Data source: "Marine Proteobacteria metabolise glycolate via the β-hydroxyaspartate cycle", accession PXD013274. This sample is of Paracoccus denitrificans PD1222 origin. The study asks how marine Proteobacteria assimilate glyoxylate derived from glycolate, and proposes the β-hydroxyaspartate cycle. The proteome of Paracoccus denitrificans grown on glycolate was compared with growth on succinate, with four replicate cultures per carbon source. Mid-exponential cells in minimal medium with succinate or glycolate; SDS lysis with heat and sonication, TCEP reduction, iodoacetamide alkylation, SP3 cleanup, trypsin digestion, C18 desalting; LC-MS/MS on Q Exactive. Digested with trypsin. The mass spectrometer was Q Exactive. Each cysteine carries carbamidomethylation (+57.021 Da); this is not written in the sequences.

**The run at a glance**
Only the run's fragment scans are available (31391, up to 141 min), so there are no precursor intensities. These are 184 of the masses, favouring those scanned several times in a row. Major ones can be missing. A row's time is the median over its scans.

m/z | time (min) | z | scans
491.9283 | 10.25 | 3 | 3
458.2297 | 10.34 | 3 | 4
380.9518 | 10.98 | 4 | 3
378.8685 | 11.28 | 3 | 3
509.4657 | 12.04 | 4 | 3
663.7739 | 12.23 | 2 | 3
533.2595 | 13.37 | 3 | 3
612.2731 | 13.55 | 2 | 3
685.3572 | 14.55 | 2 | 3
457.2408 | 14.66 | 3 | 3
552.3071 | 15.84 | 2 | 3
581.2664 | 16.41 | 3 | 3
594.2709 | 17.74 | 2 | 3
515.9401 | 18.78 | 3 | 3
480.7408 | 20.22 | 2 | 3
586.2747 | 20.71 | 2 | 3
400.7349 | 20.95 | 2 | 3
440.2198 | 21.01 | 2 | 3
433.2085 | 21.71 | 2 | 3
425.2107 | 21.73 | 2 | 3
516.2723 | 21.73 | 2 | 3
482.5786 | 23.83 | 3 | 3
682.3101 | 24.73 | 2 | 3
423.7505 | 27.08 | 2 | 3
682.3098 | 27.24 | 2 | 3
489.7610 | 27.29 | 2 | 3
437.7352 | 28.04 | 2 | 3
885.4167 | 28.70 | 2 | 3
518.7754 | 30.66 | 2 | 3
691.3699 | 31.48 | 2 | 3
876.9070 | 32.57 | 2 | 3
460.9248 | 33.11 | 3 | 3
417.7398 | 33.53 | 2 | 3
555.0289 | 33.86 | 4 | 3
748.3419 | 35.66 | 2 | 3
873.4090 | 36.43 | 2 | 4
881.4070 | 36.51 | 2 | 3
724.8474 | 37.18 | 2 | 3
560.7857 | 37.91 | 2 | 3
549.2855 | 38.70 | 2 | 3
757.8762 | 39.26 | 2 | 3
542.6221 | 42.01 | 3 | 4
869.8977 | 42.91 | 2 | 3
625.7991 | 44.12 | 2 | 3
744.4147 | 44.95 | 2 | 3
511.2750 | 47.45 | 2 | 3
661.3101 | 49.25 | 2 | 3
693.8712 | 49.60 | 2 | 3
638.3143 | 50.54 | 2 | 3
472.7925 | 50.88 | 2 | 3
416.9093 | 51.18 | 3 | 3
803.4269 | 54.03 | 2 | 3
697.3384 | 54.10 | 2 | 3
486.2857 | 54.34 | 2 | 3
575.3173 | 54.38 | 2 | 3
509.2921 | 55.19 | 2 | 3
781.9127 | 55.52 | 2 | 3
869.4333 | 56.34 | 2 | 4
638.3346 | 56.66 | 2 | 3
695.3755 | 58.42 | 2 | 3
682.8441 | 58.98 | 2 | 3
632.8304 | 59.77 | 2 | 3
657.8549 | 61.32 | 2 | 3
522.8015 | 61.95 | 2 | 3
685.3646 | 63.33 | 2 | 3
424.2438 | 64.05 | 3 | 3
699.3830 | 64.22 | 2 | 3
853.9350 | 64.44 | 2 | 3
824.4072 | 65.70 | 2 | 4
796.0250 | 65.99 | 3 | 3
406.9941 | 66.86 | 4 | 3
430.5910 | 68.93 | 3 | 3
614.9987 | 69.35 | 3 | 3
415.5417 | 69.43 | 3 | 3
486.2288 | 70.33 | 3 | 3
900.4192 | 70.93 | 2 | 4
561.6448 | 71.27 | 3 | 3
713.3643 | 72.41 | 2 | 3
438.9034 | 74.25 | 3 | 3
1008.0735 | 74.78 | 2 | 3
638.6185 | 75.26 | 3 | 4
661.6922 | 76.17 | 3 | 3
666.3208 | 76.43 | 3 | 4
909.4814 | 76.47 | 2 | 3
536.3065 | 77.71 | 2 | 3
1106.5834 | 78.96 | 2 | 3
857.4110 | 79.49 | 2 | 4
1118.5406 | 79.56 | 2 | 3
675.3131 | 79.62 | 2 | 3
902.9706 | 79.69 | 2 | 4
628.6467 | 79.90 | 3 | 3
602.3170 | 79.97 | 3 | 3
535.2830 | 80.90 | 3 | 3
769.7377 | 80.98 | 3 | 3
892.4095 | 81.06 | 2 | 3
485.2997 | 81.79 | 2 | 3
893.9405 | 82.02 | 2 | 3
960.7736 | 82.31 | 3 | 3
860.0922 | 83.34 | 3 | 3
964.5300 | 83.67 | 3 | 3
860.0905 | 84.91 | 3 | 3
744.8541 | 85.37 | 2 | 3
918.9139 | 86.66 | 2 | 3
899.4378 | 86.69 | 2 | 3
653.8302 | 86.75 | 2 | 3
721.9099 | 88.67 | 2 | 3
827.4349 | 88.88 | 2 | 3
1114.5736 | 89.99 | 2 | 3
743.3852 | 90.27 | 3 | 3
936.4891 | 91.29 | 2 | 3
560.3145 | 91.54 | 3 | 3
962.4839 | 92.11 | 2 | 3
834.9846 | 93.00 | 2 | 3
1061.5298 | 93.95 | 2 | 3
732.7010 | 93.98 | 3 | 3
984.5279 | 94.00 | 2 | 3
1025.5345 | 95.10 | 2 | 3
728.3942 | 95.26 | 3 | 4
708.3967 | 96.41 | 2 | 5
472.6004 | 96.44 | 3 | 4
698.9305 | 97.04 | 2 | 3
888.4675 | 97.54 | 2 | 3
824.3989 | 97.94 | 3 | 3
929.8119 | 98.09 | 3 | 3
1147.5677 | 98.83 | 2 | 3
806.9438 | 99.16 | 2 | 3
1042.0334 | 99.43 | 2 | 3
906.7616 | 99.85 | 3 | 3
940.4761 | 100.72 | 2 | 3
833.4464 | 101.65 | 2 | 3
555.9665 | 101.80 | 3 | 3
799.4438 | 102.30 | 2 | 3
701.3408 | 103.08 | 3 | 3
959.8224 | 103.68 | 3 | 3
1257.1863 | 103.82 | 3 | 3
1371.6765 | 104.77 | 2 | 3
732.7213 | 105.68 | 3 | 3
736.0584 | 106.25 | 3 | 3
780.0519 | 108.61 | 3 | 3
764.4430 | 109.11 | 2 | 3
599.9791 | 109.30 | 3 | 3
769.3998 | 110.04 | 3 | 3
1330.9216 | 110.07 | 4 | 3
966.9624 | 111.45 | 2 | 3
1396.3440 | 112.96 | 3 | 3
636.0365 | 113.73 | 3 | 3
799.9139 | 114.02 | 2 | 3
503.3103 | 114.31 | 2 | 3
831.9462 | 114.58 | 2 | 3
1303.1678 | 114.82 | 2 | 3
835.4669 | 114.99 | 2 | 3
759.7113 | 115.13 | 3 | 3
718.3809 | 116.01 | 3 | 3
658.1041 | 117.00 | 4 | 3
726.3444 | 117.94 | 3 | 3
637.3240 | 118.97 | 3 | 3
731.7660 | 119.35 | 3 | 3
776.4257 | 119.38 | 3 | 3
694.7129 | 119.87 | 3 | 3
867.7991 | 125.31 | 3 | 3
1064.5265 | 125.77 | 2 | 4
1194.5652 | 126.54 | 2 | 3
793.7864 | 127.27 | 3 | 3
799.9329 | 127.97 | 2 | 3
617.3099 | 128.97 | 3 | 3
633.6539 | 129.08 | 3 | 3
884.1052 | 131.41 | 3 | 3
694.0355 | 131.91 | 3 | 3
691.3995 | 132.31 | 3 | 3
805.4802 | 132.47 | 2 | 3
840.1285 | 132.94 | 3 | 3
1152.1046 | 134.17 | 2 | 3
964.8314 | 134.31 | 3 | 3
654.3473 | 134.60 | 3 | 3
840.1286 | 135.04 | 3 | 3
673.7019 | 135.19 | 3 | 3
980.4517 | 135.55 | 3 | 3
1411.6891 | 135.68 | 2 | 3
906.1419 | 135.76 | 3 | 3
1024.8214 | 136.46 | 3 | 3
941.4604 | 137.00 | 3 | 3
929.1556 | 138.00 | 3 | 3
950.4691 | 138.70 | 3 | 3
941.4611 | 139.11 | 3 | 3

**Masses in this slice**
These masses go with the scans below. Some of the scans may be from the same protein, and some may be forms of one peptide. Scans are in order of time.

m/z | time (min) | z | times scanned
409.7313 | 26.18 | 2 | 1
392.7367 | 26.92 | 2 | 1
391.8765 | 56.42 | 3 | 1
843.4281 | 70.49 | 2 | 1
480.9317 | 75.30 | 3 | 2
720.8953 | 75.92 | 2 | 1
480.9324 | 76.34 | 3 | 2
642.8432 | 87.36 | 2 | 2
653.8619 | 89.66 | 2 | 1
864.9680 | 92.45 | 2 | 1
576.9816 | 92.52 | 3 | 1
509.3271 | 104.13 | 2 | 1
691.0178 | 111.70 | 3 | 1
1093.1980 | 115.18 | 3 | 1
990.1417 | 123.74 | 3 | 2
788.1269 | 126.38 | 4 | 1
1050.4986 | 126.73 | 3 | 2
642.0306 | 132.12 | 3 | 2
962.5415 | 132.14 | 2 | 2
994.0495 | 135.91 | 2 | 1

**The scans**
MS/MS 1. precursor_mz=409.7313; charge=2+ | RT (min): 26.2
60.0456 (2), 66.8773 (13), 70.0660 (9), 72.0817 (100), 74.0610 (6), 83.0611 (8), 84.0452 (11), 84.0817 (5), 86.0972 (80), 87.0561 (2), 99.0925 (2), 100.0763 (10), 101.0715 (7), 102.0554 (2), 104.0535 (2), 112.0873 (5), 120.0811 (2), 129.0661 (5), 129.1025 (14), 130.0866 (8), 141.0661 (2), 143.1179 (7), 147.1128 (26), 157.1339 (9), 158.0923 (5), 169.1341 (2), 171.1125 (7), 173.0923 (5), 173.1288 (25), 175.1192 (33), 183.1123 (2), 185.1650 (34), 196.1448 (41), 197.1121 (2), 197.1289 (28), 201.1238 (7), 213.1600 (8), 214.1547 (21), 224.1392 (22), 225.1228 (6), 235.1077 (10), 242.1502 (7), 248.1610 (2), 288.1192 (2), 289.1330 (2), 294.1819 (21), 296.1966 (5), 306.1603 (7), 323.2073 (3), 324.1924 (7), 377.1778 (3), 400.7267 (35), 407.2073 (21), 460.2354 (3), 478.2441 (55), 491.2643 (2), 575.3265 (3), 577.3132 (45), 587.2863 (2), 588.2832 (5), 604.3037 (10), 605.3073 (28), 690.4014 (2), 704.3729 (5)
Suggested sequence: QLVATMR
ID confidence: almost certain, 99%
Also possible: none
Peak identities: 72.0817: V immonium, 86.0972: L/I immonium, 478.2441: y4, 577.3132: y5, 400.7267: precursor-18^2, 185.1650: LV-28 internal, 175.1192: y1, 224.1392: b2-18, 214.1547: a2, 407.2073: y3, 84.0452: Q-17 immonium, 213.1600: LV internal, 171.1125: VA internal, 101.0715: a1, 242.1502: b2, 306.1603: y2, 143.1179: VA-28 internal, 324.1924: b3-17, 225.1228: b2-17, 74.0610: T immonium, 173.0923: AT internal, 158.0923: y1-17, 112.0873: R-17 immonium, 460.2354: y4-18, 323.2073: b3-18, 104.0535: M immonium, 289.1330: y2-17, 690.4014: y6

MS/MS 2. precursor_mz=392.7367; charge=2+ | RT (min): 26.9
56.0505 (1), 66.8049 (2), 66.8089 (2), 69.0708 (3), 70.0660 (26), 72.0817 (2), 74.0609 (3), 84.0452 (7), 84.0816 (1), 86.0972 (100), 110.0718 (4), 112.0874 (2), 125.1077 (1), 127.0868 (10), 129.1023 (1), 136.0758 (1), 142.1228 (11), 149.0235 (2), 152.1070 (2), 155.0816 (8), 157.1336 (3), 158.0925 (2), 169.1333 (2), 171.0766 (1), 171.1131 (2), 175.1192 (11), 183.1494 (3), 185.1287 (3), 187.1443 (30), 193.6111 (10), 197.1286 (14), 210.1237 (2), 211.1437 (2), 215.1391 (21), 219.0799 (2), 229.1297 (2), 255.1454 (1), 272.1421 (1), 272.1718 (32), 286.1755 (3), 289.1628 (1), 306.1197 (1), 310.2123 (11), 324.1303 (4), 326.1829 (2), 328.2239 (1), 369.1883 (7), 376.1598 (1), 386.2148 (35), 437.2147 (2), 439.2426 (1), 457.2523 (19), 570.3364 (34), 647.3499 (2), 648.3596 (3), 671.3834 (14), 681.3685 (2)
Suggested sequence: ITLAPGGR
ID confidence: almost certain, 99%
Also possible: none
Peak identities: 86.0972: L/I immonium, 386.2148: y4, 570.3364: y6, 187.1443: a2, 70.0660: P immonium, 215.1391: b2, 457.2523: y5, 671.3834: y7, 197.1286: b2-18, 310.2123: b3-18, 175.1192: y1, 193.6111: y4^2, 127.0868: PG-28 internal, 155.0816: PG internal, 369.1883: y4-17, 74.0609: T immonium, 286.1755: TLA internal, 185.1287: LA internal, 157.1336: LA-28 internal, 229.1297: y5^2, 112.0874: R-17 immonium, 158.0925: y1-17, 289.1628: y3, 328.2239: b3

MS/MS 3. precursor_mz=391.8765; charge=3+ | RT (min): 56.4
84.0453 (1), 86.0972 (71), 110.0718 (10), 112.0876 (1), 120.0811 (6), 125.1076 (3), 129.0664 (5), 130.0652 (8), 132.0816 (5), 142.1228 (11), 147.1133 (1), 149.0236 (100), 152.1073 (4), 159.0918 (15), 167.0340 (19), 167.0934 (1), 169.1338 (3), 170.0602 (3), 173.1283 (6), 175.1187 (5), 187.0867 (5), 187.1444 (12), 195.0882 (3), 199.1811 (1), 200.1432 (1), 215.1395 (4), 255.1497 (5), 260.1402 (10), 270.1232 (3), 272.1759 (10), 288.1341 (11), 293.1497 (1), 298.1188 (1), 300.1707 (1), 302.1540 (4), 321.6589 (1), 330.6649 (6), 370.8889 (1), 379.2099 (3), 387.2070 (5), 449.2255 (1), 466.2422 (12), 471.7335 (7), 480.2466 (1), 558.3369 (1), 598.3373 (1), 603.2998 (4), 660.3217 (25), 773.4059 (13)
Suggested sequence: LTWLGHSGFR
ID confidence: almost certain, 99%
Also possible: none
Peak identities: 86.0972: L/I immonium, 660.3217: y6, 159.0918: W immonium, 773.4059: y7, 187.1444: a2, 466.2422: y4, 288.1341: TW internal, 260.1402: TW-28 internal, 110.0718: H immonium, 272.1759: WL-28 internal, 471.7335: y8-17^2, 330.6649: y6^2, 120.0811: F immonium, 387.2070: y7^2, 175.1187: y1, 215.1395: b2, 302.1540: y5^2, 603.2998: y5, 195.0882: GH internal, 379.2099: y3, 270.1232: TW-18 internal, 321.6589: y6-18^2, 293.1497: y5-18^2, 300.1707: WL internal, 480.2466: y8^2, 167.0934: GH-28 internal, 112.0876: R-17 immonium

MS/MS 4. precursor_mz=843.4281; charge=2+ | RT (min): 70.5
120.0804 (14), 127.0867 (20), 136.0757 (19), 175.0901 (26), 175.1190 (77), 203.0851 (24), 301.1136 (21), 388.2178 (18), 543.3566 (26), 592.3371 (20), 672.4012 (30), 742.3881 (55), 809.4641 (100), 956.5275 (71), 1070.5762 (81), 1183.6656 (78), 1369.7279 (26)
Suggested sequence: AMNGELNFHEALLAR
ID confidence: almost certain, 99%
Also possible: none
Peak identities: 809.4641: y7, 1070.5762: y9, 1183.6656: y10, 175.1190: y1, 956.5275: y8, 742.3881: y13^2, 672.4012: y6, 543.3566: y5, 1369.7279: y12, 175.0901: a2, 203.0851: b2, 301.1136: NGE internal, 592.3371: y10^2, 120.0804: F immonium

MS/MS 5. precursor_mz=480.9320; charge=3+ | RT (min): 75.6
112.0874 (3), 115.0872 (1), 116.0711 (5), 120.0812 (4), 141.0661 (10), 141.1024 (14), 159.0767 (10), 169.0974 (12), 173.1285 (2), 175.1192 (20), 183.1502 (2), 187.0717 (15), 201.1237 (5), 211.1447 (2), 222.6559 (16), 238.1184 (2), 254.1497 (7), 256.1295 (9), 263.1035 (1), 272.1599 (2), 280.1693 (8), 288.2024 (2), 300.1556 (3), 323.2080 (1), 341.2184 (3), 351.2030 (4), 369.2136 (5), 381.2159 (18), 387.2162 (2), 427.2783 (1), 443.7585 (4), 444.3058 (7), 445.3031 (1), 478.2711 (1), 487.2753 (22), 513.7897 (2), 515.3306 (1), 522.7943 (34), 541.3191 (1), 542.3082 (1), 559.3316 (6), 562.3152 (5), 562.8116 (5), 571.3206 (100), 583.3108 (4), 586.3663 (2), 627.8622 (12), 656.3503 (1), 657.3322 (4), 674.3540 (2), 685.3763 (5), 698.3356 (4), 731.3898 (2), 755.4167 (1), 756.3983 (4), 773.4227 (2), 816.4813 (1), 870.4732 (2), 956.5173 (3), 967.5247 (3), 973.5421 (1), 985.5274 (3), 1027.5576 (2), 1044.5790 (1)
Suggested sequence: ADLPASLVDDLRR
ID confidence: almost certain, 99%
Also possible: none
Peak identities: 571.3206: y10^2, 522.7943: y9^2, 487.2753: y8^2, 175.1192: y1, 381.2159: y10^3, 222.6559: y3^2, 187.0717: b2, 141.1024: PA-28 internal, 627.8622: y11^2, 169.0974: PA internal, 159.0767: a2, 256.1295: PAS internal, 280.1693: y4^2, 444.3058: y3, 559.3316: y4, 562.8116: y10-17^2, 201.1237: SL internal, 562.3152: y10-18^2, 685.3763: y12^2, 369.2136: LPAS internal, 443.7585: y7^2, 657.3322: y5-17, 756.3983: y6-17, 583.3108: PASLVD internal, 956.5173: y8-17, 300.1556: b3, 112.0874: R-17 immonium, 173.1285: SL-28 internal, 272.1599: a3, 183.1502: LP-28 internal, 238.1184: PAS-18 internal, 513.7897: y9-18^2, 674.3540: y5, 1027.5576: y9-17, 773.4227: y6, 387.2162: y6^2, 211.1447: LP internal, 1044.5790: y9, 478.2711: y8-18^2, 541.3191: y4-18, 542.3082: y4-17, 427.2783: y3-17, 973.5421: y8, 755.4167: y6-18, 656.3503: y5-18

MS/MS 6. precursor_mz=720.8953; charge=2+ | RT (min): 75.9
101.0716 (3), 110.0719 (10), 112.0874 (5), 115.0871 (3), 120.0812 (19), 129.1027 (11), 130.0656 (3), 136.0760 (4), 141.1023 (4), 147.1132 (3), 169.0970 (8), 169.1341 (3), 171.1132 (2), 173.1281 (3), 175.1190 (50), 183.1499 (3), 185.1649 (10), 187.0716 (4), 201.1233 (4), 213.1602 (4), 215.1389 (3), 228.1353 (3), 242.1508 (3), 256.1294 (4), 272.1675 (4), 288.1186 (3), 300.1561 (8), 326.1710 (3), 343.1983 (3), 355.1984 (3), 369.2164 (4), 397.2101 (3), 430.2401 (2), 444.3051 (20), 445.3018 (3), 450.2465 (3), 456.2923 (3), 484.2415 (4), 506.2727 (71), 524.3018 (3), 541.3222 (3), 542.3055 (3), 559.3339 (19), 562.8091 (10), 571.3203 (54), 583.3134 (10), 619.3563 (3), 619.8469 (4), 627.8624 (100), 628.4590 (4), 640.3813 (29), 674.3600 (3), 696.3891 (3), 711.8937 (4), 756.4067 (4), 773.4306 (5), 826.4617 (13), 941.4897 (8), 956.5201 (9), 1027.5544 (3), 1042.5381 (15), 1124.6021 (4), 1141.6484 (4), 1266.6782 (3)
The same neutral mass as scan 5, at another charge and at about the same time. The peaks in common include that scan's b3, y1, y3, y4, y5, y6, y10^2 and y11^2.
Suggested sequence: ADLPASLVDDLRR
ID confidence: almost certain, 99%
Also possible: none
Peak identities: 627.8624: y11^2, 571.3203: y10^2, 175.1190: y1, 444.3051: y3, 559.3339: y4, 583.3134: PASLVD internal, 562.8091: y10-17^2, 185.1649: LV-28 internal, 956.5201: y8-17, 300.1561: b3, 169.0970: PA internal, 112.0874: R-17 immonium, 773.4306: y6, 201.1233: SL internal, 187.0716: b2, 141.1023: PA-28 internal, 256.1294: PAS internal, 1141.6484: y10, 369.2164: a4, 213.1602: LV internal, 711.8937: precursor-18^2, 756.4067: y6-17, 1124.6021: y10-17, 1027.5544: y9-17, 1266.6782: b12, 674.3600: y5, 541.3222: y4-18, 397.2101: b4, 619.3563: y11-17^2, 173.1281: SL-28 internal, 326.1710: DLP internal, 542.3055: y4-17

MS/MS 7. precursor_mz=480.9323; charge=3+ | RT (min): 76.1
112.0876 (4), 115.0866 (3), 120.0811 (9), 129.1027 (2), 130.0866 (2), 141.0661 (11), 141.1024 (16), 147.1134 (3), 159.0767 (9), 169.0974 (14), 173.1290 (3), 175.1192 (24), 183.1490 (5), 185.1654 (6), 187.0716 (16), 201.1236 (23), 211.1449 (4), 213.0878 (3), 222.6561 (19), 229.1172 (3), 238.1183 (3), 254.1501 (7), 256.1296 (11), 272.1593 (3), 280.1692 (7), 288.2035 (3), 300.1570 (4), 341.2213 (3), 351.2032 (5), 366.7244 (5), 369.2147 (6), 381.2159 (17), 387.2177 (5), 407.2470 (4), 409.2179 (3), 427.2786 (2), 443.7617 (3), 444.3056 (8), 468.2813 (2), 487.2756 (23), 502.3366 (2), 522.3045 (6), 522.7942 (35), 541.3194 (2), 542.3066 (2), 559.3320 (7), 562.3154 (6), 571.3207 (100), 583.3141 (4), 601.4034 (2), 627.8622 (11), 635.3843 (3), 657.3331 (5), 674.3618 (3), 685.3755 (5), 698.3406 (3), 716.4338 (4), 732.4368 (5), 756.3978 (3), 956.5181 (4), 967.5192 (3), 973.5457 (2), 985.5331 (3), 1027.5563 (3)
The same precursor as scan 5. Recurring here: scan 5's y7^2, y8, y8^2, y9^2, y10^2, y10^3, y11^2 and y12^2.
Suggested sequence: ADLPASLVDDLRR
ID confidence: almost certain, 99%
Also possible: none
Peak identities: 571.3207: y10^2, 522.7942: y9^2, 175.1192: y1, 487.2756: y8^2, 201.1236: SL internal, 222.6561: y3^2, 381.2159: y10^3, 141.1024: PA-28 internal, 187.0716: b2, 169.0974: PA internal, 627.8622: y11^2, 256.1296: PAS internal, 159.0767: a2, 444.3056: y3, 280.1692: y4^2, 559.3320: y4, 369.2147: LPAS internal, 562.3154: y10-18^2, 685.3755: y12^2, 657.3331: y5-17, 183.1490: LP-28 internal, 387.2177: y6^2, 211.1449: LP internal, 956.5181: y8-17, 300.1570: b3, 112.0876: R-17 immonium, 756.3978: y6-17, 443.7617: y7^2, 173.1290: SL-28 internal, 1027.5563: y9-17, 674.3618: y5, 272.1593: a3, 229.1172: DL internal, 238.1183: PAS-18 internal, 468.2813: PASLV internal, 973.5457: y8, 541.3194: y4-18, 542.3066: y4-17, 427.2786: y3-17

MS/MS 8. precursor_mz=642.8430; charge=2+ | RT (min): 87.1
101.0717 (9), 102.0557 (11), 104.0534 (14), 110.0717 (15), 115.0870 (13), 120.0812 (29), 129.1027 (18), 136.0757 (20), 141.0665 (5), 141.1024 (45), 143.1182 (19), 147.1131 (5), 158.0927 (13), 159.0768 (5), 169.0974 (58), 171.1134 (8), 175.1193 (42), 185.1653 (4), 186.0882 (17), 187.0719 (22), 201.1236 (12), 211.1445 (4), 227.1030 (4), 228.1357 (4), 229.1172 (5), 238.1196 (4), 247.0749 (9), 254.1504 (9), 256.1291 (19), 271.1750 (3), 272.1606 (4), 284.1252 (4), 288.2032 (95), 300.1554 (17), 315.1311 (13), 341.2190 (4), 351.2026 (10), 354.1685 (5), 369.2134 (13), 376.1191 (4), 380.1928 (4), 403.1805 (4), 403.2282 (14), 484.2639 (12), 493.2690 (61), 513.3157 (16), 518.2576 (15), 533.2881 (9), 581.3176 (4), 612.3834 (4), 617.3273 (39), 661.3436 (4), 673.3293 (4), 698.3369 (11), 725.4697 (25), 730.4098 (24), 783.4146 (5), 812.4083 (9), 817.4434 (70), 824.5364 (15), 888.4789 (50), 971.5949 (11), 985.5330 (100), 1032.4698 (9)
Compared with scan 5, the neutral mass is about 156.10 Da lighter. Recurring here: that scan's b2, b3 and y1. Moved by the same mass: scan 5's y3 to 288.2032 (y2 here), y4 to 403.2282 (y3 here), y5 to 518.2576 (y4 here), y6 to 617.3273 (y5 here), y8 to 817.4434 (y7 here).
Suggested sequence: ADLPASLVDDLR
ID confidence: almost certain, 99%
Also possible: none
Peak identities: 985.5330: y9, 288.2032: y2, 817.4434: y7, 493.2690: y9^2, 169.0974: PA internal, 888.4789: y8, 141.1024: PA-28 internal, 175.1193: y1, 617.3273: y5, 730.4098: y6, 187.0719: b2, 256.1291: PAS internal, 300.1554: b3, 518.2576: y4, 403.2282: y3, 369.2134: LPAS internal, 158.0927: y1-17, 201.1236: SL internal, 484.2639: y9-18^2, 229.1172: DL internal, 159.0768: a2, 238.1196: PAS-18 internal, 272.1606: a3, 211.1445: LP internal, 271.1750: y2-17

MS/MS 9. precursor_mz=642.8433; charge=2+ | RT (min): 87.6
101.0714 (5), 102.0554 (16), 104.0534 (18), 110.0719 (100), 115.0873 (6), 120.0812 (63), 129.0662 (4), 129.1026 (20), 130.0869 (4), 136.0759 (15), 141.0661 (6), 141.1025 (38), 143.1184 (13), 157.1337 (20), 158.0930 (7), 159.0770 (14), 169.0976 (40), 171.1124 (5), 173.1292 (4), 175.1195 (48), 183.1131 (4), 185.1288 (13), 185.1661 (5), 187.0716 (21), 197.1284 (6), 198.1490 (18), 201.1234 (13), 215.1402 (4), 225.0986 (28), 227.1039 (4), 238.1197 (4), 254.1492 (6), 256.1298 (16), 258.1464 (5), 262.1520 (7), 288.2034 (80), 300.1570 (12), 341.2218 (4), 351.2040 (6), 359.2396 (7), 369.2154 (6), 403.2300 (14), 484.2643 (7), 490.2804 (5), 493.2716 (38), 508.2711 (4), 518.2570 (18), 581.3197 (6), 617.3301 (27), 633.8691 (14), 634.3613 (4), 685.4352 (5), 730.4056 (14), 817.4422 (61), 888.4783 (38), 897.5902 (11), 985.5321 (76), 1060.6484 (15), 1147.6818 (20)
Same precursor as scan 8. Recurring here: that scan's y3, y4, y5, y6, y7, y8, y9 and y9^2.
Suggested sequence: ADLPASLVDDLR
ID confidence: almost certain, 99%
Also possible: none
Peak identities: 288.2034: y2, 985.5321: y9, 817.4422: y7, 175.1195: y1, 169.0976: PA internal, 141.1025: PA-28 internal, 888.4783: y8, 493.2716: y9^2, 617.3301: y5, 187.0716: b2, 518.2570: y4, 256.1298: PAS internal, 403.2300: y3, 159.0770: a2, 730.4056: y6, 201.1234: SL internal, 300.1570: b3, 158.0930: y1-17, 484.2643: y9-18^2, 369.2154: LPAS internal, 183.1131: SL-18 internal, 238.1197: PAS-18 internal, 173.1292: SL-28 internal
Another precursor seems to contribute: HSYLVNLLGIR (2+, m/z 642.88): 225.0986: b2, 685.4352: y6, 897.5902: y8, 1060.6484: y9, 1147.6818: y10

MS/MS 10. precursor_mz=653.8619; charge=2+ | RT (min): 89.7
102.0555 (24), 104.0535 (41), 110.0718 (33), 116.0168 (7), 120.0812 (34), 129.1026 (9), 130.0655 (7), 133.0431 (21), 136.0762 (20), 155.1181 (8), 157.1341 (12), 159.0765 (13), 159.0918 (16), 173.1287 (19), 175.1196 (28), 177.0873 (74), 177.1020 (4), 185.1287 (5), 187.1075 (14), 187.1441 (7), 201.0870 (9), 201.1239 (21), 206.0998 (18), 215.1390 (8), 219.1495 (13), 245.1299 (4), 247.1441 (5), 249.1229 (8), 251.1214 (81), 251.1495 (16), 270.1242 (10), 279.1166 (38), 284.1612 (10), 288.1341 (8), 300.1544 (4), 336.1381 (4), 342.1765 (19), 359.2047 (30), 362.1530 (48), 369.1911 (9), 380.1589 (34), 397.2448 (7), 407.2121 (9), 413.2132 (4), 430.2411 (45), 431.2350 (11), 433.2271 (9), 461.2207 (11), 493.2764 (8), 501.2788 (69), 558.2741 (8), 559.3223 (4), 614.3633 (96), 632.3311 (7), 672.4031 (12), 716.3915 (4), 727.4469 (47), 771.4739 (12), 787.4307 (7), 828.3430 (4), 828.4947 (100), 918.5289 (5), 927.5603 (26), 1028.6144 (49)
Suggested sequence: MFTVTILAAPSR
ID confidence: almost certain, 99%
Also possible: none
Peak identities: 828.4947: y8, 614.3633: y6, 251.1214: a2, 501.2788: y5, 1028.6144: y10, 362.1530: b3-18, 727.4469: y7, 430.2411: y4, 104.0535: M immonium, 279.1166: b2, 120.0812: F immonium, 359.2047: y3, 175.1196: y1, 927.5603: y9, 201.1239: TV internal, 342.1765: y3-17, 173.1287: TV-28 internal, 157.1341: LA-28 internal, 461.2207: b4-18, 215.1390: TI internal, 249.1229: FT internal, 187.1441: TI-28 internal, 185.1287: LA internal, 413.2132: y4-17

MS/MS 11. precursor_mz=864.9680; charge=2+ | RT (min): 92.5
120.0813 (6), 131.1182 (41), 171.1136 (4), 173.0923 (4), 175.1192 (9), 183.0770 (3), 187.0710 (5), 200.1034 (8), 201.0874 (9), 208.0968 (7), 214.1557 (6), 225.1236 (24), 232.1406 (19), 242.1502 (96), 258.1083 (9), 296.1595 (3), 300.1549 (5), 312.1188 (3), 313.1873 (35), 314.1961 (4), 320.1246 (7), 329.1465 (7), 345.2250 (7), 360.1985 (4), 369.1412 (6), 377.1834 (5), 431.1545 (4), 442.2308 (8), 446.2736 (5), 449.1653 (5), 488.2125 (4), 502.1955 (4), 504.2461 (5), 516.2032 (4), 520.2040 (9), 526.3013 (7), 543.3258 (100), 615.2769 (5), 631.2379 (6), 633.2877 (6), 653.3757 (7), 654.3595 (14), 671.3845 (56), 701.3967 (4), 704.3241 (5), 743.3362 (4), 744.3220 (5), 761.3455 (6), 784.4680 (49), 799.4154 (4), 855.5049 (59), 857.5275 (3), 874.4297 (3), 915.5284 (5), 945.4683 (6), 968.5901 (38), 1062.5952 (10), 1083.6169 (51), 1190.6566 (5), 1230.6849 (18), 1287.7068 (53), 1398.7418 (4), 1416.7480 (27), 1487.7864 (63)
Suggested sequence: LQAEGFDLAIQPTLGR
ID confidence: almost certain, 99%
Also possible: none
Peak identities: 543.3258: y5, 242.1502: b2, 1487.7864: y14, 855.5049: y8, 671.3845: y6, 1287.7068: y12, 1083.6169: y10, 784.4680: y7, 968.5901: y9, 313.1873: b3, 1416.7480: y13, 225.1236: b2-17, 232.1406: y2, 1230.6849: y11, 654.3595: y6-17, 175.1192: y1, 258.1083: AEG internal, 201.0874: AE internal, 442.2308: b4, 200.1034: QA internal, 526.3013: y5-17, 345.2250: y3, 329.1465: QAE internal, 653.3757: y6-18, 320.1246: GFD internal, 945.4683: b9, 214.1557: a2, 761.3455: b7, 120.0813: F immonium, 300.1549: DLA internal, 187.0710: EG internal, 449.1653: EGFD internal, 446.2736: y4, 744.3220: b7-17, 743.3362: b7-18, 1398.7418: y13-18, 799.4154: y15-18^2, 171.1136: LG internal, 173.0923: AE-28 internal, 874.4297: b8, 296.1595: b3-17, 183.0770: AE-18 internal

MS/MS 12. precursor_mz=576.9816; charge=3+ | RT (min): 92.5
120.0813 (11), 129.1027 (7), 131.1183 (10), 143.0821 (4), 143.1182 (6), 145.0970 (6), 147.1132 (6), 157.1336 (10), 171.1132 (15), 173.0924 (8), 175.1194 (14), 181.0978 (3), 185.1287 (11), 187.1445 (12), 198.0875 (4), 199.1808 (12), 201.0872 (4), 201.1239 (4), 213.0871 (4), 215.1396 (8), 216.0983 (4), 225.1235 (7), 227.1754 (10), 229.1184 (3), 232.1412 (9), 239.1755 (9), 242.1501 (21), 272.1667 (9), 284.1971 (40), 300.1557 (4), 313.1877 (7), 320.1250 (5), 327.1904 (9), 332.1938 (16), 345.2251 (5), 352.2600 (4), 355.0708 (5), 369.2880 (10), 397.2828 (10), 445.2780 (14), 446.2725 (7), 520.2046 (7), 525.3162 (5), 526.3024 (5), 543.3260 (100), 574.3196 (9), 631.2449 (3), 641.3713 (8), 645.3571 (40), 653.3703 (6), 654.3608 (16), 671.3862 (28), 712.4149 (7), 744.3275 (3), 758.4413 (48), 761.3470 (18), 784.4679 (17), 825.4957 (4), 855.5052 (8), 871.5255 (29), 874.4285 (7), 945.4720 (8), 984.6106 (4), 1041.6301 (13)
The same neutral mass as scan 11, at another charge and at about the same time. The peaks in common include scan 11's y1, y2, y3, y4, y5, y6, y7 and y8.
Suggested sequence: LQAEGFDLAIQPTLGR
ID confidence: almost certain, 99%
Also possible: none
Peak identities: 543.3260: y5, 671.3862: y6, 242.1501: b2, 761.3470: b7, 784.4679: y7, 654.3608: y6-17, 175.1194: y1, 187.1445: TL-28 internal, 120.0813: F immonium, 185.1287: LA internal, 157.1336: LA-28 internal, 327.1904: y6-18^2, 272.1667: y5^2, 232.1412: y2, 173.0924: AE-28 internal, 855.5052: y8, 215.1396: TL internal, 945.4720: b9, 446.2725: y4, 225.1235: b2-17, 313.1877: b3, 874.4285: b8, 653.3703: y6-18, 526.3024: y5-17, 525.3162: y5-18, 345.2251: y3, 320.1250: GFD internal, 201.0872: AE internal, 300.1557: DLA internal, 201.1239: DL-28 internal, 229.1184: DL internal, 744.3275: b7-17
Another precursor seems to contribute: LGLLLAEIGQK (2+, m/z 577.86): 147.1132: y1, 171.1132: b2, 284.1971: b3, 332.1938: y3, 397.2828: b4, 445.2780: y4, 574.3196: y5, 645.3571: y6, 758.4413: y7, 871.5255: y8, 984.6106: y9, 1041.6301: y10

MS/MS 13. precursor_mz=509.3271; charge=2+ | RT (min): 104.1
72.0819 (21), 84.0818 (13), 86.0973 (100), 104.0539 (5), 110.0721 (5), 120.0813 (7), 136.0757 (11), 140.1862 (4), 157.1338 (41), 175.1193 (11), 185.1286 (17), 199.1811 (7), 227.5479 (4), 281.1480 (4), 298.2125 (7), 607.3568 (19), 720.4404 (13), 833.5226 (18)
Suggested sequence: AILITLFAR
ID confidence: almost certain, 99%
Also possible: none
Peak identities: 86.0973: L/I immonium, 157.1338: a2, 607.3568: y5, 833.5226: y7, 185.1286: b2, 720.4404: y6, 175.1193: y1, 298.2125: b3, 120.0813: F immonium

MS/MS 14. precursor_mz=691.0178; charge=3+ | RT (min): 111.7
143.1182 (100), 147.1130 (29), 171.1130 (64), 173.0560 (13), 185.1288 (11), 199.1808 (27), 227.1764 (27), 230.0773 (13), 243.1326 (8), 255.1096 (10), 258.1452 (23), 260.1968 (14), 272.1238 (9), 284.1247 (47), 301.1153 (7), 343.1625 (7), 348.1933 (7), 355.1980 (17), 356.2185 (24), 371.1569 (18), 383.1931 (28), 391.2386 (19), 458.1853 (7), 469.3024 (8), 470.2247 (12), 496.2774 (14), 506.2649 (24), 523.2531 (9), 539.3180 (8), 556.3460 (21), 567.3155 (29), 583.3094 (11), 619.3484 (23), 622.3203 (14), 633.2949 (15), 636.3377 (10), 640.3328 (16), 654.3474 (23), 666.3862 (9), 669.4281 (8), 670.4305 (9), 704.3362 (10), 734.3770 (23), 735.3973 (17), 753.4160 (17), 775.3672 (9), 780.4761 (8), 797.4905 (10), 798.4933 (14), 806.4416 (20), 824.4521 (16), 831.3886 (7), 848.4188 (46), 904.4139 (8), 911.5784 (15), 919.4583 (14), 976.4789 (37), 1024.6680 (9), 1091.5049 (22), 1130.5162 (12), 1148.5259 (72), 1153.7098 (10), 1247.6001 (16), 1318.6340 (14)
Suggested sequence: GLSPADVLAVGDGANDLDMLK
ID confidence: almost certain, 99%
Also possible: none
Peak identities: 143.1182: a2, 1148.5259: y11, 171.1130: b2, 284.1247: PAD internal, 848.4188: y7, 976.4789: y9, 567.3155: PADVLA internal, 147.1130: y1, 383.1931: PADV internal, 506.2649: y4, 619.3484: y5, 734.3770: y6, 258.1452: b3, 1091.5049: y10, 806.4416: b9-18, 391.2386: y3, 371.1569: SPAD internal, 355.1980: b4, 735.3973: b8-18, 753.4160: b8, 640.3328: b7, 1247.6001: y12, 824.4521: b9, 496.2774: PADVL internal, 1318.6340: y13, 260.1968: y2, 622.3203: b7-18, 919.4583: y8, 173.0560: GD internal, 230.0773: ND internal, 1130.5162: y11-18, 185.1288: LA internal, 272.1238: VGD internal, 523.2531: b6-18, 458.1853: NDLD internal, 831.3886: y7-17, 343.1625: NDL internal, 301.1153: AND internal
Another precursor seems to contribute: LYAVQALFQMEAAGQSADR (3+, m/z 690.34): 348.1933: b3, 633.2949: y6, 704.3362: y7, 775.3672: y8, 904.4139: y9

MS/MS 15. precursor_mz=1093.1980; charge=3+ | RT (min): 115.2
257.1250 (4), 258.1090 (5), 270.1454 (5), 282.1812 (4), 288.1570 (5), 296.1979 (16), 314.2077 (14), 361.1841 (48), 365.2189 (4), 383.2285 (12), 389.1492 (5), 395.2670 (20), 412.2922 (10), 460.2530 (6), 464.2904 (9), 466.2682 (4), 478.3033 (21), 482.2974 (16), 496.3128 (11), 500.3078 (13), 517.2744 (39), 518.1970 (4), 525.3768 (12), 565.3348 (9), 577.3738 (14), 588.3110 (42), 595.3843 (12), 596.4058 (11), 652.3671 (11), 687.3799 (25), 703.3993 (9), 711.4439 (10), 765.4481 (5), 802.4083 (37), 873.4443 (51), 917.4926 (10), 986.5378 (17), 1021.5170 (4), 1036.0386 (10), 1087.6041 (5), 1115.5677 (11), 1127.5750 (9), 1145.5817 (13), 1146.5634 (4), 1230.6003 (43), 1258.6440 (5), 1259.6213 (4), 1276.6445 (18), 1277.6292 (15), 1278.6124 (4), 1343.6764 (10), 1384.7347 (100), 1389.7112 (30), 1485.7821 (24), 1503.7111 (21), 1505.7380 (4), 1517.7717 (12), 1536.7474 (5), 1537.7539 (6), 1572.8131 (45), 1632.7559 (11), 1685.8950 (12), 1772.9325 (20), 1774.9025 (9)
Suggested sequence: KAVLLADMDSTMIQQECIDELADVAGVGER
ID confidence: almost certain, 99%
Also possible: none
Peak identities: 873.4443: y9, 361.1841: y3, 1230.6003: y12, 588.3110: y6, 517.2744: y5, 802.4083: y8, 1389.7112: b13, 687.3799: y7, 1503.7111: y14, 395.2670: b4-17, 986.5378: y10, 1145.5817: b11, 525.3768: b5, 1517.7717: b14, 1115.5677: y11, 1632.7559: y15, 711.4439: b7, 1343.6764: y13, 412.2922: b4, 1127.5750: b11-18, 460.2530: y4, 389.1492: CID internal, 258.1090: QE internal, 282.1812: b3-17, 257.1250: QQ internal
Another precursor seems to contribute: LVTVSISTPEAAVVDLASGEVK (2+, m/z 1093.11): 314.2077: b3, 500.3078: b5, 703.3993: y7, 917.4926: y9, 1087.6041: y11, 1384.7347: y14, 1485.7821: y15, 1572.8131: y16, 1685.8950: y17, 1772.9325: y18

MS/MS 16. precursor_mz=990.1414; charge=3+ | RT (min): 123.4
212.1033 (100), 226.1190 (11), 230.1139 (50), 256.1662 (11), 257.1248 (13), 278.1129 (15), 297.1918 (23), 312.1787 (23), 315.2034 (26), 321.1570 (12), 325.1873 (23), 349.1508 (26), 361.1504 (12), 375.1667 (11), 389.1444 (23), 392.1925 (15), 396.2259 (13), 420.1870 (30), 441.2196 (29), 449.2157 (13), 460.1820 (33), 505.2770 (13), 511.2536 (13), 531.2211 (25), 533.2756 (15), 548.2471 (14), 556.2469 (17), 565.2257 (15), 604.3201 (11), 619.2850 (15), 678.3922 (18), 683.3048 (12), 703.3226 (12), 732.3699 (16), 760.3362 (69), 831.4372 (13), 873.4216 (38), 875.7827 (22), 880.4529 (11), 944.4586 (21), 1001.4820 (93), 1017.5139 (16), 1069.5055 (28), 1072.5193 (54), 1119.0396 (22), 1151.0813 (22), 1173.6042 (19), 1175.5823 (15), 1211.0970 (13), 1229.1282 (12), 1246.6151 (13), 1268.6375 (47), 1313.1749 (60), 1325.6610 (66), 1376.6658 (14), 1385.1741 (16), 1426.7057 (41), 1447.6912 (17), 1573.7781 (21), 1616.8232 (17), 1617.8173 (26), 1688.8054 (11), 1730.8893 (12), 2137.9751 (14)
Suggested sequence: AQGGYAALVSGGFTDFTGPVAGALGFDEHR
ID confidence: almost certain, 99%
Also possible: none
Peak identities: 1001.4820: y9, 760.3362: y6, 1325.6610: y13, 1072.5193: y10, 1268.6375: y12, 1426.7057: y14, 873.4216: y7, 460.1820: b5-17, 441.2196: y3, 1069.5055: y21^2, 349.1508: GGYA internal, 531.2211: b6-17, 325.1873: GPVA internal, 312.1787: y2, 1119.0396: y22^2, 1573.7781: y15, 944.4586: y8, 556.2469: y4, 1385.1741: y28^2, 732.3699: b8, 619.2850: b7, 1175.5823: y23^2, 278.1129: GGY internal, 548.2471: b6, 1376.6658: y28-17^2, 831.4372: b9, 396.2259: PVAGA internal, 1246.6151: y25^2, 1211.0970: y24^2, 257.1248: b3, 703.3226: y5, 256.1662: AAL internal, 1688.8054: y16

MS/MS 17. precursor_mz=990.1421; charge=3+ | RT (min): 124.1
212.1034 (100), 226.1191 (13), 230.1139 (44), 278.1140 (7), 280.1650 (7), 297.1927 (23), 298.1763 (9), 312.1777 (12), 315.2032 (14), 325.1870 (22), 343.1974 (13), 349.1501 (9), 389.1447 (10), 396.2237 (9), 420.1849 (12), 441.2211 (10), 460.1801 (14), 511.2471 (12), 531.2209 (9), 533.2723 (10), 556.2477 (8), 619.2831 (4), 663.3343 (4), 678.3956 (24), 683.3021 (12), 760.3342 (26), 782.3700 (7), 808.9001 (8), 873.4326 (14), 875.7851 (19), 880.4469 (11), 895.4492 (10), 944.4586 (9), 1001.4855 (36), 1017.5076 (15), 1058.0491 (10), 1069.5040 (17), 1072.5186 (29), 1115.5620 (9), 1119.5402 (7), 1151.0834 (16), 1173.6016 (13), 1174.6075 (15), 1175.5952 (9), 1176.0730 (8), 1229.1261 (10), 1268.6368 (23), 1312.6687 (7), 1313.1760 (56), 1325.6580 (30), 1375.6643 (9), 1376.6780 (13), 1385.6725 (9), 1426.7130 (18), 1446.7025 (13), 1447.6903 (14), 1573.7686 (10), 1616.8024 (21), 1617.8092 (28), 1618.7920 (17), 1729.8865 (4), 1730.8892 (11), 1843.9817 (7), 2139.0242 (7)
Same precursor as scan 16. The peaks in common include that scan's y8, y9, y10, y12, y13, y14, y15 and y21^2.
Suggested sequence: AQGGYAALVSGGFTDFTGPVAGALGFDEHR
ID confidence: highly likely, 90%
Also possible: none
Peak identities: 1001.4855: y9, 1325.6580: y13, 1072.5186: y10, 760.3342: y6, 1268.6368: y12, 325.1870: GPVA internal, 1426.7130: y14, 1069.5040: y21^2, 873.4326: y7, 460.1801: b5-17, 312.1777: y2, 441.2211: y3, 1573.7686: y15, 944.4586: y8, 531.2209: b6-17, 349.1501: GGYA internal, 396.2237: PVAGA internal, 556.2477: y4, 278.1140: GGY internal, 663.3343: y13^2, 619.2831: b7

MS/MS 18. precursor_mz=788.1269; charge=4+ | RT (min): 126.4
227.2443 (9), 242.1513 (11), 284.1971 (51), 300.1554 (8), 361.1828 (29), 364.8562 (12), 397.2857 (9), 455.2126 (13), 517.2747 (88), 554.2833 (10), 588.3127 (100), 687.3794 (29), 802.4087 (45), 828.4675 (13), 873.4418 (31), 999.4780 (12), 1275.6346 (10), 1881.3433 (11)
Compared with scan 15, this peptide measures about 128.09 Da lighter. The peaks in common include that scan's y3, y5, y6, y7, y8 and y9. Moved by the same mass: scan 15's b4 to 284.1971 (b3 here), b5 to 397.2857 (b4 here).
Suggested sequence: AVLLADMDSTMIQQECIDELADVAGVGER
ID confidence: highly likely, 90%
Also possible: none
Peak identities: 588.3127: y6, 517.2747: y5, 284.1971: b3, 802.4087: y8, 873.4418: y9, 361.1828: y3, 687.3794: y7, 999.4780: b10-18, 242.1513: IQ internal, 397.2857: b4, 300.1554: LAD internal

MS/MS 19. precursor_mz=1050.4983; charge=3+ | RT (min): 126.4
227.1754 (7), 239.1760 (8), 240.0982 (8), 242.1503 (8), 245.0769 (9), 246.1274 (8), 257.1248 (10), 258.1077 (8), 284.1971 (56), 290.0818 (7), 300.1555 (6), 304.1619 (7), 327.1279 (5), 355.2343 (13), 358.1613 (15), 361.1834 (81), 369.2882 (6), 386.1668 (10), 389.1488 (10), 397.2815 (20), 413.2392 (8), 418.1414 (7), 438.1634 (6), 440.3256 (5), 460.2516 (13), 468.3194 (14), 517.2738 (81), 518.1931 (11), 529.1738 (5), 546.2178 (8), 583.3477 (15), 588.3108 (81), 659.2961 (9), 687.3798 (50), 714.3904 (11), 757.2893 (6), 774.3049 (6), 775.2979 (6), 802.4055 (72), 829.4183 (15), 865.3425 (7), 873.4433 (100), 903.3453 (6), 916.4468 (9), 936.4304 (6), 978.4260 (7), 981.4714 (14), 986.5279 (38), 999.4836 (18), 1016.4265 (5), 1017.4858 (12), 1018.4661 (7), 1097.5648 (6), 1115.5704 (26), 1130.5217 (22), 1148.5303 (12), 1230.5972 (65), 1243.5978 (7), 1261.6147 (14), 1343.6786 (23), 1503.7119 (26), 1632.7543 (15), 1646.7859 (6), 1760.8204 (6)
Same neutral mass as scan 18, in a different charge state and at about the same time. Recurring here: that scan's b3, b4, y3, y5, y6, y7, y8 and y9.
Suggested sequence: AVLLADMDSTMIQQECIDELADVAGVGER
ID confidence: almost certain, 99%
Also possible: none
Peak identities: 873.4433: y9, 361.1834: y3, 588.3108: y6, 517.2738: y5, 802.4055: y8, 1230.5972: y12, 284.1971: b3, 687.3798: y7, 986.5279: y10, 1503.7119: y14, 1115.5704: y11, 1343.6786: y13, 1130.5217: b11-18, 397.2815: b4, 999.4836: b10-18, 1632.7543: y15, 829.4183: b8, 358.1613: IDE internal, 583.3477: b6, 468.3194: b5, 1261.6147: b12, 460.2516: y4, 1017.4858: b10, 1148.5303: b11, 518.1931: ECID internal, 714.3904: b7, 257.1248: QQ internal, 389.1488: CID internal, 386.1668: QQE internal, 245.0769: DE internal, 916.4468: b9, 240.0982: QE-18 internal, 258.1077: QE internal, 413.2392: LLAD internal, 242.1503: IQ internal, 304.1619: y2, 1243.5978: b12-18, 290.0818: EC internal, 418.1414: QEC internal, 227.1754: LL internal, 1760.8204: y16, 369.2882: a4, 300.1555: LAD internal, 936.4304: y17-17^2, 1097.5648: y11-18, 1646.7859: b15, 440.3256: a5

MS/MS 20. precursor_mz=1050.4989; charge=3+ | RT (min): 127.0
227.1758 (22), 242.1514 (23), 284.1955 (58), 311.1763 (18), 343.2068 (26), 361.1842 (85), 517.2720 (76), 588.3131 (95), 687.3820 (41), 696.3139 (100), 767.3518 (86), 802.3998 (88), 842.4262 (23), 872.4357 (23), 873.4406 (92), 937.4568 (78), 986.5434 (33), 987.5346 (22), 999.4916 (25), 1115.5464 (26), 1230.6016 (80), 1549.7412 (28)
Same precursor as scan 19. Recurring here: that scan's y3, y5, y6, y7, y8, y9, y10 and y12.
Suggested sequence: AVLLADMDSTMIQQECIDELADVAGVGER
ID confidence: highly likely, 90%
Also possible: none
Peak identities: 588.3131: y6, 873.4406: y9, 802.3998: y8, 361.1842: y3, 1230.6016: y12, 517.2720: y5, 284.1955: b3, 687.3820: y7, 986.5434: y10, 999.4916: b10-18, 242.1514: IQ internal, 227.1758: LL internal

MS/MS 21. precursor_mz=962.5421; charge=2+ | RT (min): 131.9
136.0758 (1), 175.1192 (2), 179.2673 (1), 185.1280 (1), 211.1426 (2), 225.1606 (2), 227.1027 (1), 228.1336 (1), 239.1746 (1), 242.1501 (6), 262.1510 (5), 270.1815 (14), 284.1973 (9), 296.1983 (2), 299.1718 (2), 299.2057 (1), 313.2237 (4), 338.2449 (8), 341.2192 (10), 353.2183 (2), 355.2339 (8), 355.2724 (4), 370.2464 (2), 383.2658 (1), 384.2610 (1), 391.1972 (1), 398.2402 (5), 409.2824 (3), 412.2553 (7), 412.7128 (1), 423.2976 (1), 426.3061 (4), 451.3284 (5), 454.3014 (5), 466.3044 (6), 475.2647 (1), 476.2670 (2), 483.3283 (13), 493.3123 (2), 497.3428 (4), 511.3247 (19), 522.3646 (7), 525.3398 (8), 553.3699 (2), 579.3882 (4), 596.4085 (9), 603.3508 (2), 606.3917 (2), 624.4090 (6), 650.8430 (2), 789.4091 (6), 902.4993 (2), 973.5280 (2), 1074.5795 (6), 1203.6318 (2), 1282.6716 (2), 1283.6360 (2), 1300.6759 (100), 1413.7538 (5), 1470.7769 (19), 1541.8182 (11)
Suggested sequence: VGLLAGLPETAIGEVLESR
ID confidence: almost certain, 99%
Also possible: none
Peak identities: 1300.6759: y12, 511.3247: b6, 1470.7769: y14, 270.1815: b3, 483.3283: a6, 1541.8182: y15, 284.1973: GLL internal, 355.2339: GLLA internal, 789.4091: y7, 242.1501: LAG internal, 624.4090: b7, 1074.5795: y10, 1413.7538: y13, 454.3014: b5, 262.1510: y2, 426.3061: a5, 355.2724: a4, 650.8430: y12^2, 902.4993: y8, 973.5280: y9, 603.3508: y5, 493.3123: b6-18, 1203.6318: y11, 606.3917: b7-18, 1283.6360: y12-17, 175.1192: y1, 1282.6716: y12-18, 211.1426: LP internal, 227.1027: PE internal, 383.2658: b4, 185.1280: LA internal, 391.1972: y3

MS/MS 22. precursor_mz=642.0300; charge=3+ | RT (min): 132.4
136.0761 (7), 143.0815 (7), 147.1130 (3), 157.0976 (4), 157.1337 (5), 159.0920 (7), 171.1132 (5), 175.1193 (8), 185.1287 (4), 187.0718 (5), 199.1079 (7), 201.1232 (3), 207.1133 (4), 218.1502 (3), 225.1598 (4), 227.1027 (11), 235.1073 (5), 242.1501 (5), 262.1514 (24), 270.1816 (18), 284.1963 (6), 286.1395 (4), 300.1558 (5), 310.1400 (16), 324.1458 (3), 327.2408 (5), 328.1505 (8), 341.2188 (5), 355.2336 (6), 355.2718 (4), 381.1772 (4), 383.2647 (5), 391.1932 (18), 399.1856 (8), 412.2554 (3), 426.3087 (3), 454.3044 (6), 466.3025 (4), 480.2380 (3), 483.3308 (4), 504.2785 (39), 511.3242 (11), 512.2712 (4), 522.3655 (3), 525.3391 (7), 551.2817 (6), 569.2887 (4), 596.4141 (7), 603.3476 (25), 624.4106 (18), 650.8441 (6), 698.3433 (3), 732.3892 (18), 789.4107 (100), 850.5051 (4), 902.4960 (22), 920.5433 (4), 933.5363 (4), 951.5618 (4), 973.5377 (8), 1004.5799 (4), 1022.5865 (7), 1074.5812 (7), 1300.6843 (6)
The same neutral mass as scan 21, in a different charge state. Recurring here: that scan's y3, y5, y7, y8, y9, y10, y12 and y12^2.
Suggested sequence: VGLLAGLPETAIGEVLESR
ID confidence: almost certain, 99%
Also possible: none
Peak identities: 789.4107: y7, 504.2785: y4, 603.3476: y5, 262.1514: y2, 902.4960: y8, 624.4106: b7, 391.1932: y3, 270.1816: b3, 732.3892: y6, 310.1400: PET-18 internal, 227.1027: PE internal, 511.3242: b6, 399.1856: PETA internal, 175.1193: y1, 328.1505: PET internal, 973.5377: y9, 199.1079: PE-28 internal, 1074.5812: y10, 596.4141: a7, 1022.5865: b11, 355.2336: GLLA internal, 454.3044: b5, 1300.6843: y12, 650.8441: y12^2, 284.1963: GLL internal, 242.1501: LAG internal, 187.0718: GE internal, 383.2647: b4, 171.1132: GL internal, 157.1337: LA-28 internal, 300.1558: IGE internal, 355.2718: a4, 185.1287: LA internal, 933.5363: b10-18, 1004.5799: b11-18, 951.5618: b10, 286.1395: GEV internal, 850.5051: b9, 483.3308: a6, 512.2712: PETAI internal, 157.0976: b2, 426.3087: a5

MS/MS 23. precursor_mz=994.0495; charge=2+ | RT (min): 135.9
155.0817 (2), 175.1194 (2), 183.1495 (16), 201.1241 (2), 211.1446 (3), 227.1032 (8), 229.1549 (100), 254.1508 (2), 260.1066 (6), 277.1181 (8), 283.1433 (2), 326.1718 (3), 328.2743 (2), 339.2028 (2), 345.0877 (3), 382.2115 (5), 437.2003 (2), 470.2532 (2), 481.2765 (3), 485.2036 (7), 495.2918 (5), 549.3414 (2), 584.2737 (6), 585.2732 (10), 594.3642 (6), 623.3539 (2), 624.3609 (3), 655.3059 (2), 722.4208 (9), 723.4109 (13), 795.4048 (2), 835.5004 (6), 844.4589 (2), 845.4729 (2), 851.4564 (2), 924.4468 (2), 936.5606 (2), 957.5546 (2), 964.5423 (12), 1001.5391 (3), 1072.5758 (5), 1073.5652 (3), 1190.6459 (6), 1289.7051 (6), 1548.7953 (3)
Suggested sequence: AGLPGVQVIEPEVMQPIPL
ID confidence: almost certain, 99%
Also possible: none
Peak identities: 229.1549: y2, 964.5423: b10, 585.2732: PEVMQ internal, 722.4208: b8, 227.1032: EP internal, 1289.7051: b13, 260.1066: MQ internal, 835.5004: b9, 1190.6459: b12, 594.3642: PGVQVI internal, 382.2115: PGVQ internal, 495.2918: b6, 481.2765: PGVQV internal, 326.1718: PEV internal, 211.1446: y2-18, 1548.7953: b15, 339.2028: b4, 254.1508: PGV internal, 623.3539: b7, 155.0817: PG internal

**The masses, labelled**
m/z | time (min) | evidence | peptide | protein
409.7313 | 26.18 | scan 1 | QLVATMR | Phosphoserine phosphatase (A1B080)
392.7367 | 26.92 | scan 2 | ITLAPGGR | Phosphoserine phosphatase (A1B080)
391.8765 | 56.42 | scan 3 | LTWLGHSGFR | Pden_0574
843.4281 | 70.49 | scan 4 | AMNGELNFHEALLAR | Phosphoserine phosphatase (A1B080)
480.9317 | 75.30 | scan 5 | ADLPASLVDDLRR | Phosphoserine phosphatase (A1B080)
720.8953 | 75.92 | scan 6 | ADLPASLVDDLRR | Phosphoserine phosphatase (A1B080)
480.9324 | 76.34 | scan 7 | ADLPASLVDDLRR | Phosphoserine phosphatase (A1B080)
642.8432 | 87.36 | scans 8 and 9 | ADLPASLVDDLR | Phosphoserine phosphatase (A1B080)
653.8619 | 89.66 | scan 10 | MFTVTILAAPSR | Phosphoserine phosphatase (A1B080)
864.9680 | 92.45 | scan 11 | LQAEGFDLAIQPTLGR | Phosphoserine phosphatase (A1B080)
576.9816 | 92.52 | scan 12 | LQAEGFDLAIQPTLGR | Phosphoserine phosphatase (A1B080)
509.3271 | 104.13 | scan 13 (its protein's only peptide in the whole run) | AILITLFAR | Transcriptional regulator, XRE family (A1AZ95) (rests on one peptide)
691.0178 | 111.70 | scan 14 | GLSPADVLAVGDGANDLDMLK | Phosphoserine phosphatase (A1B080)
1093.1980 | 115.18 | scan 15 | KAVLLADMDSTMIQQECIDELADVAGVGER | Phosphoserine phosphatase (A1B080)
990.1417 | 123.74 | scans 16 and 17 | AQGGYAALVSGGFTDFTGPVAGALGFDEHR | Phosphoserine phosphatase (A1B080)
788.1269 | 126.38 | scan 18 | AVLLADMDSTMIQQECIDELADVAGVGER | Phosphoserine phosphatase (A1B080)
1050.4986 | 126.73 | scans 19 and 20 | AVLLADMDSTMIQQECIDELADVAGVGER | Phosphoserine phosphatase (A1B080)
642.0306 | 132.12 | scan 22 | VGLLAGLPETAIGEVLESR | Phosphoserine phosphatase (A1B080)
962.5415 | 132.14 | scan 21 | VGLLAGLPETAIGEVLESR | Phosphoserine phosphatase (A1B080)
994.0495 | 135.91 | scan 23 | AGLPGVQVIEPEVMQPIPL | Pden_0574

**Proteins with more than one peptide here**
- Scans 1, 2, 4, 5, 6, 7, 8, 9, 10, 11, 12, 14, 15, 16, 17, 18, 19, 20, 21 and 22: 12 peptides of Phosphoserine phosphatase (Pden_0812, A1B080). These scans cover residues 1-25, 59-74, 76-105, 113-191 and 228-248 of its 291 residues.
- Scans 3 and 23: 2 peptides of UPF0173 metal-dependent hydrolase Pden_0574 (Pden_0574, A1AZJ2). These scans cover residues 3-12 and 212-230 of its 230 residues.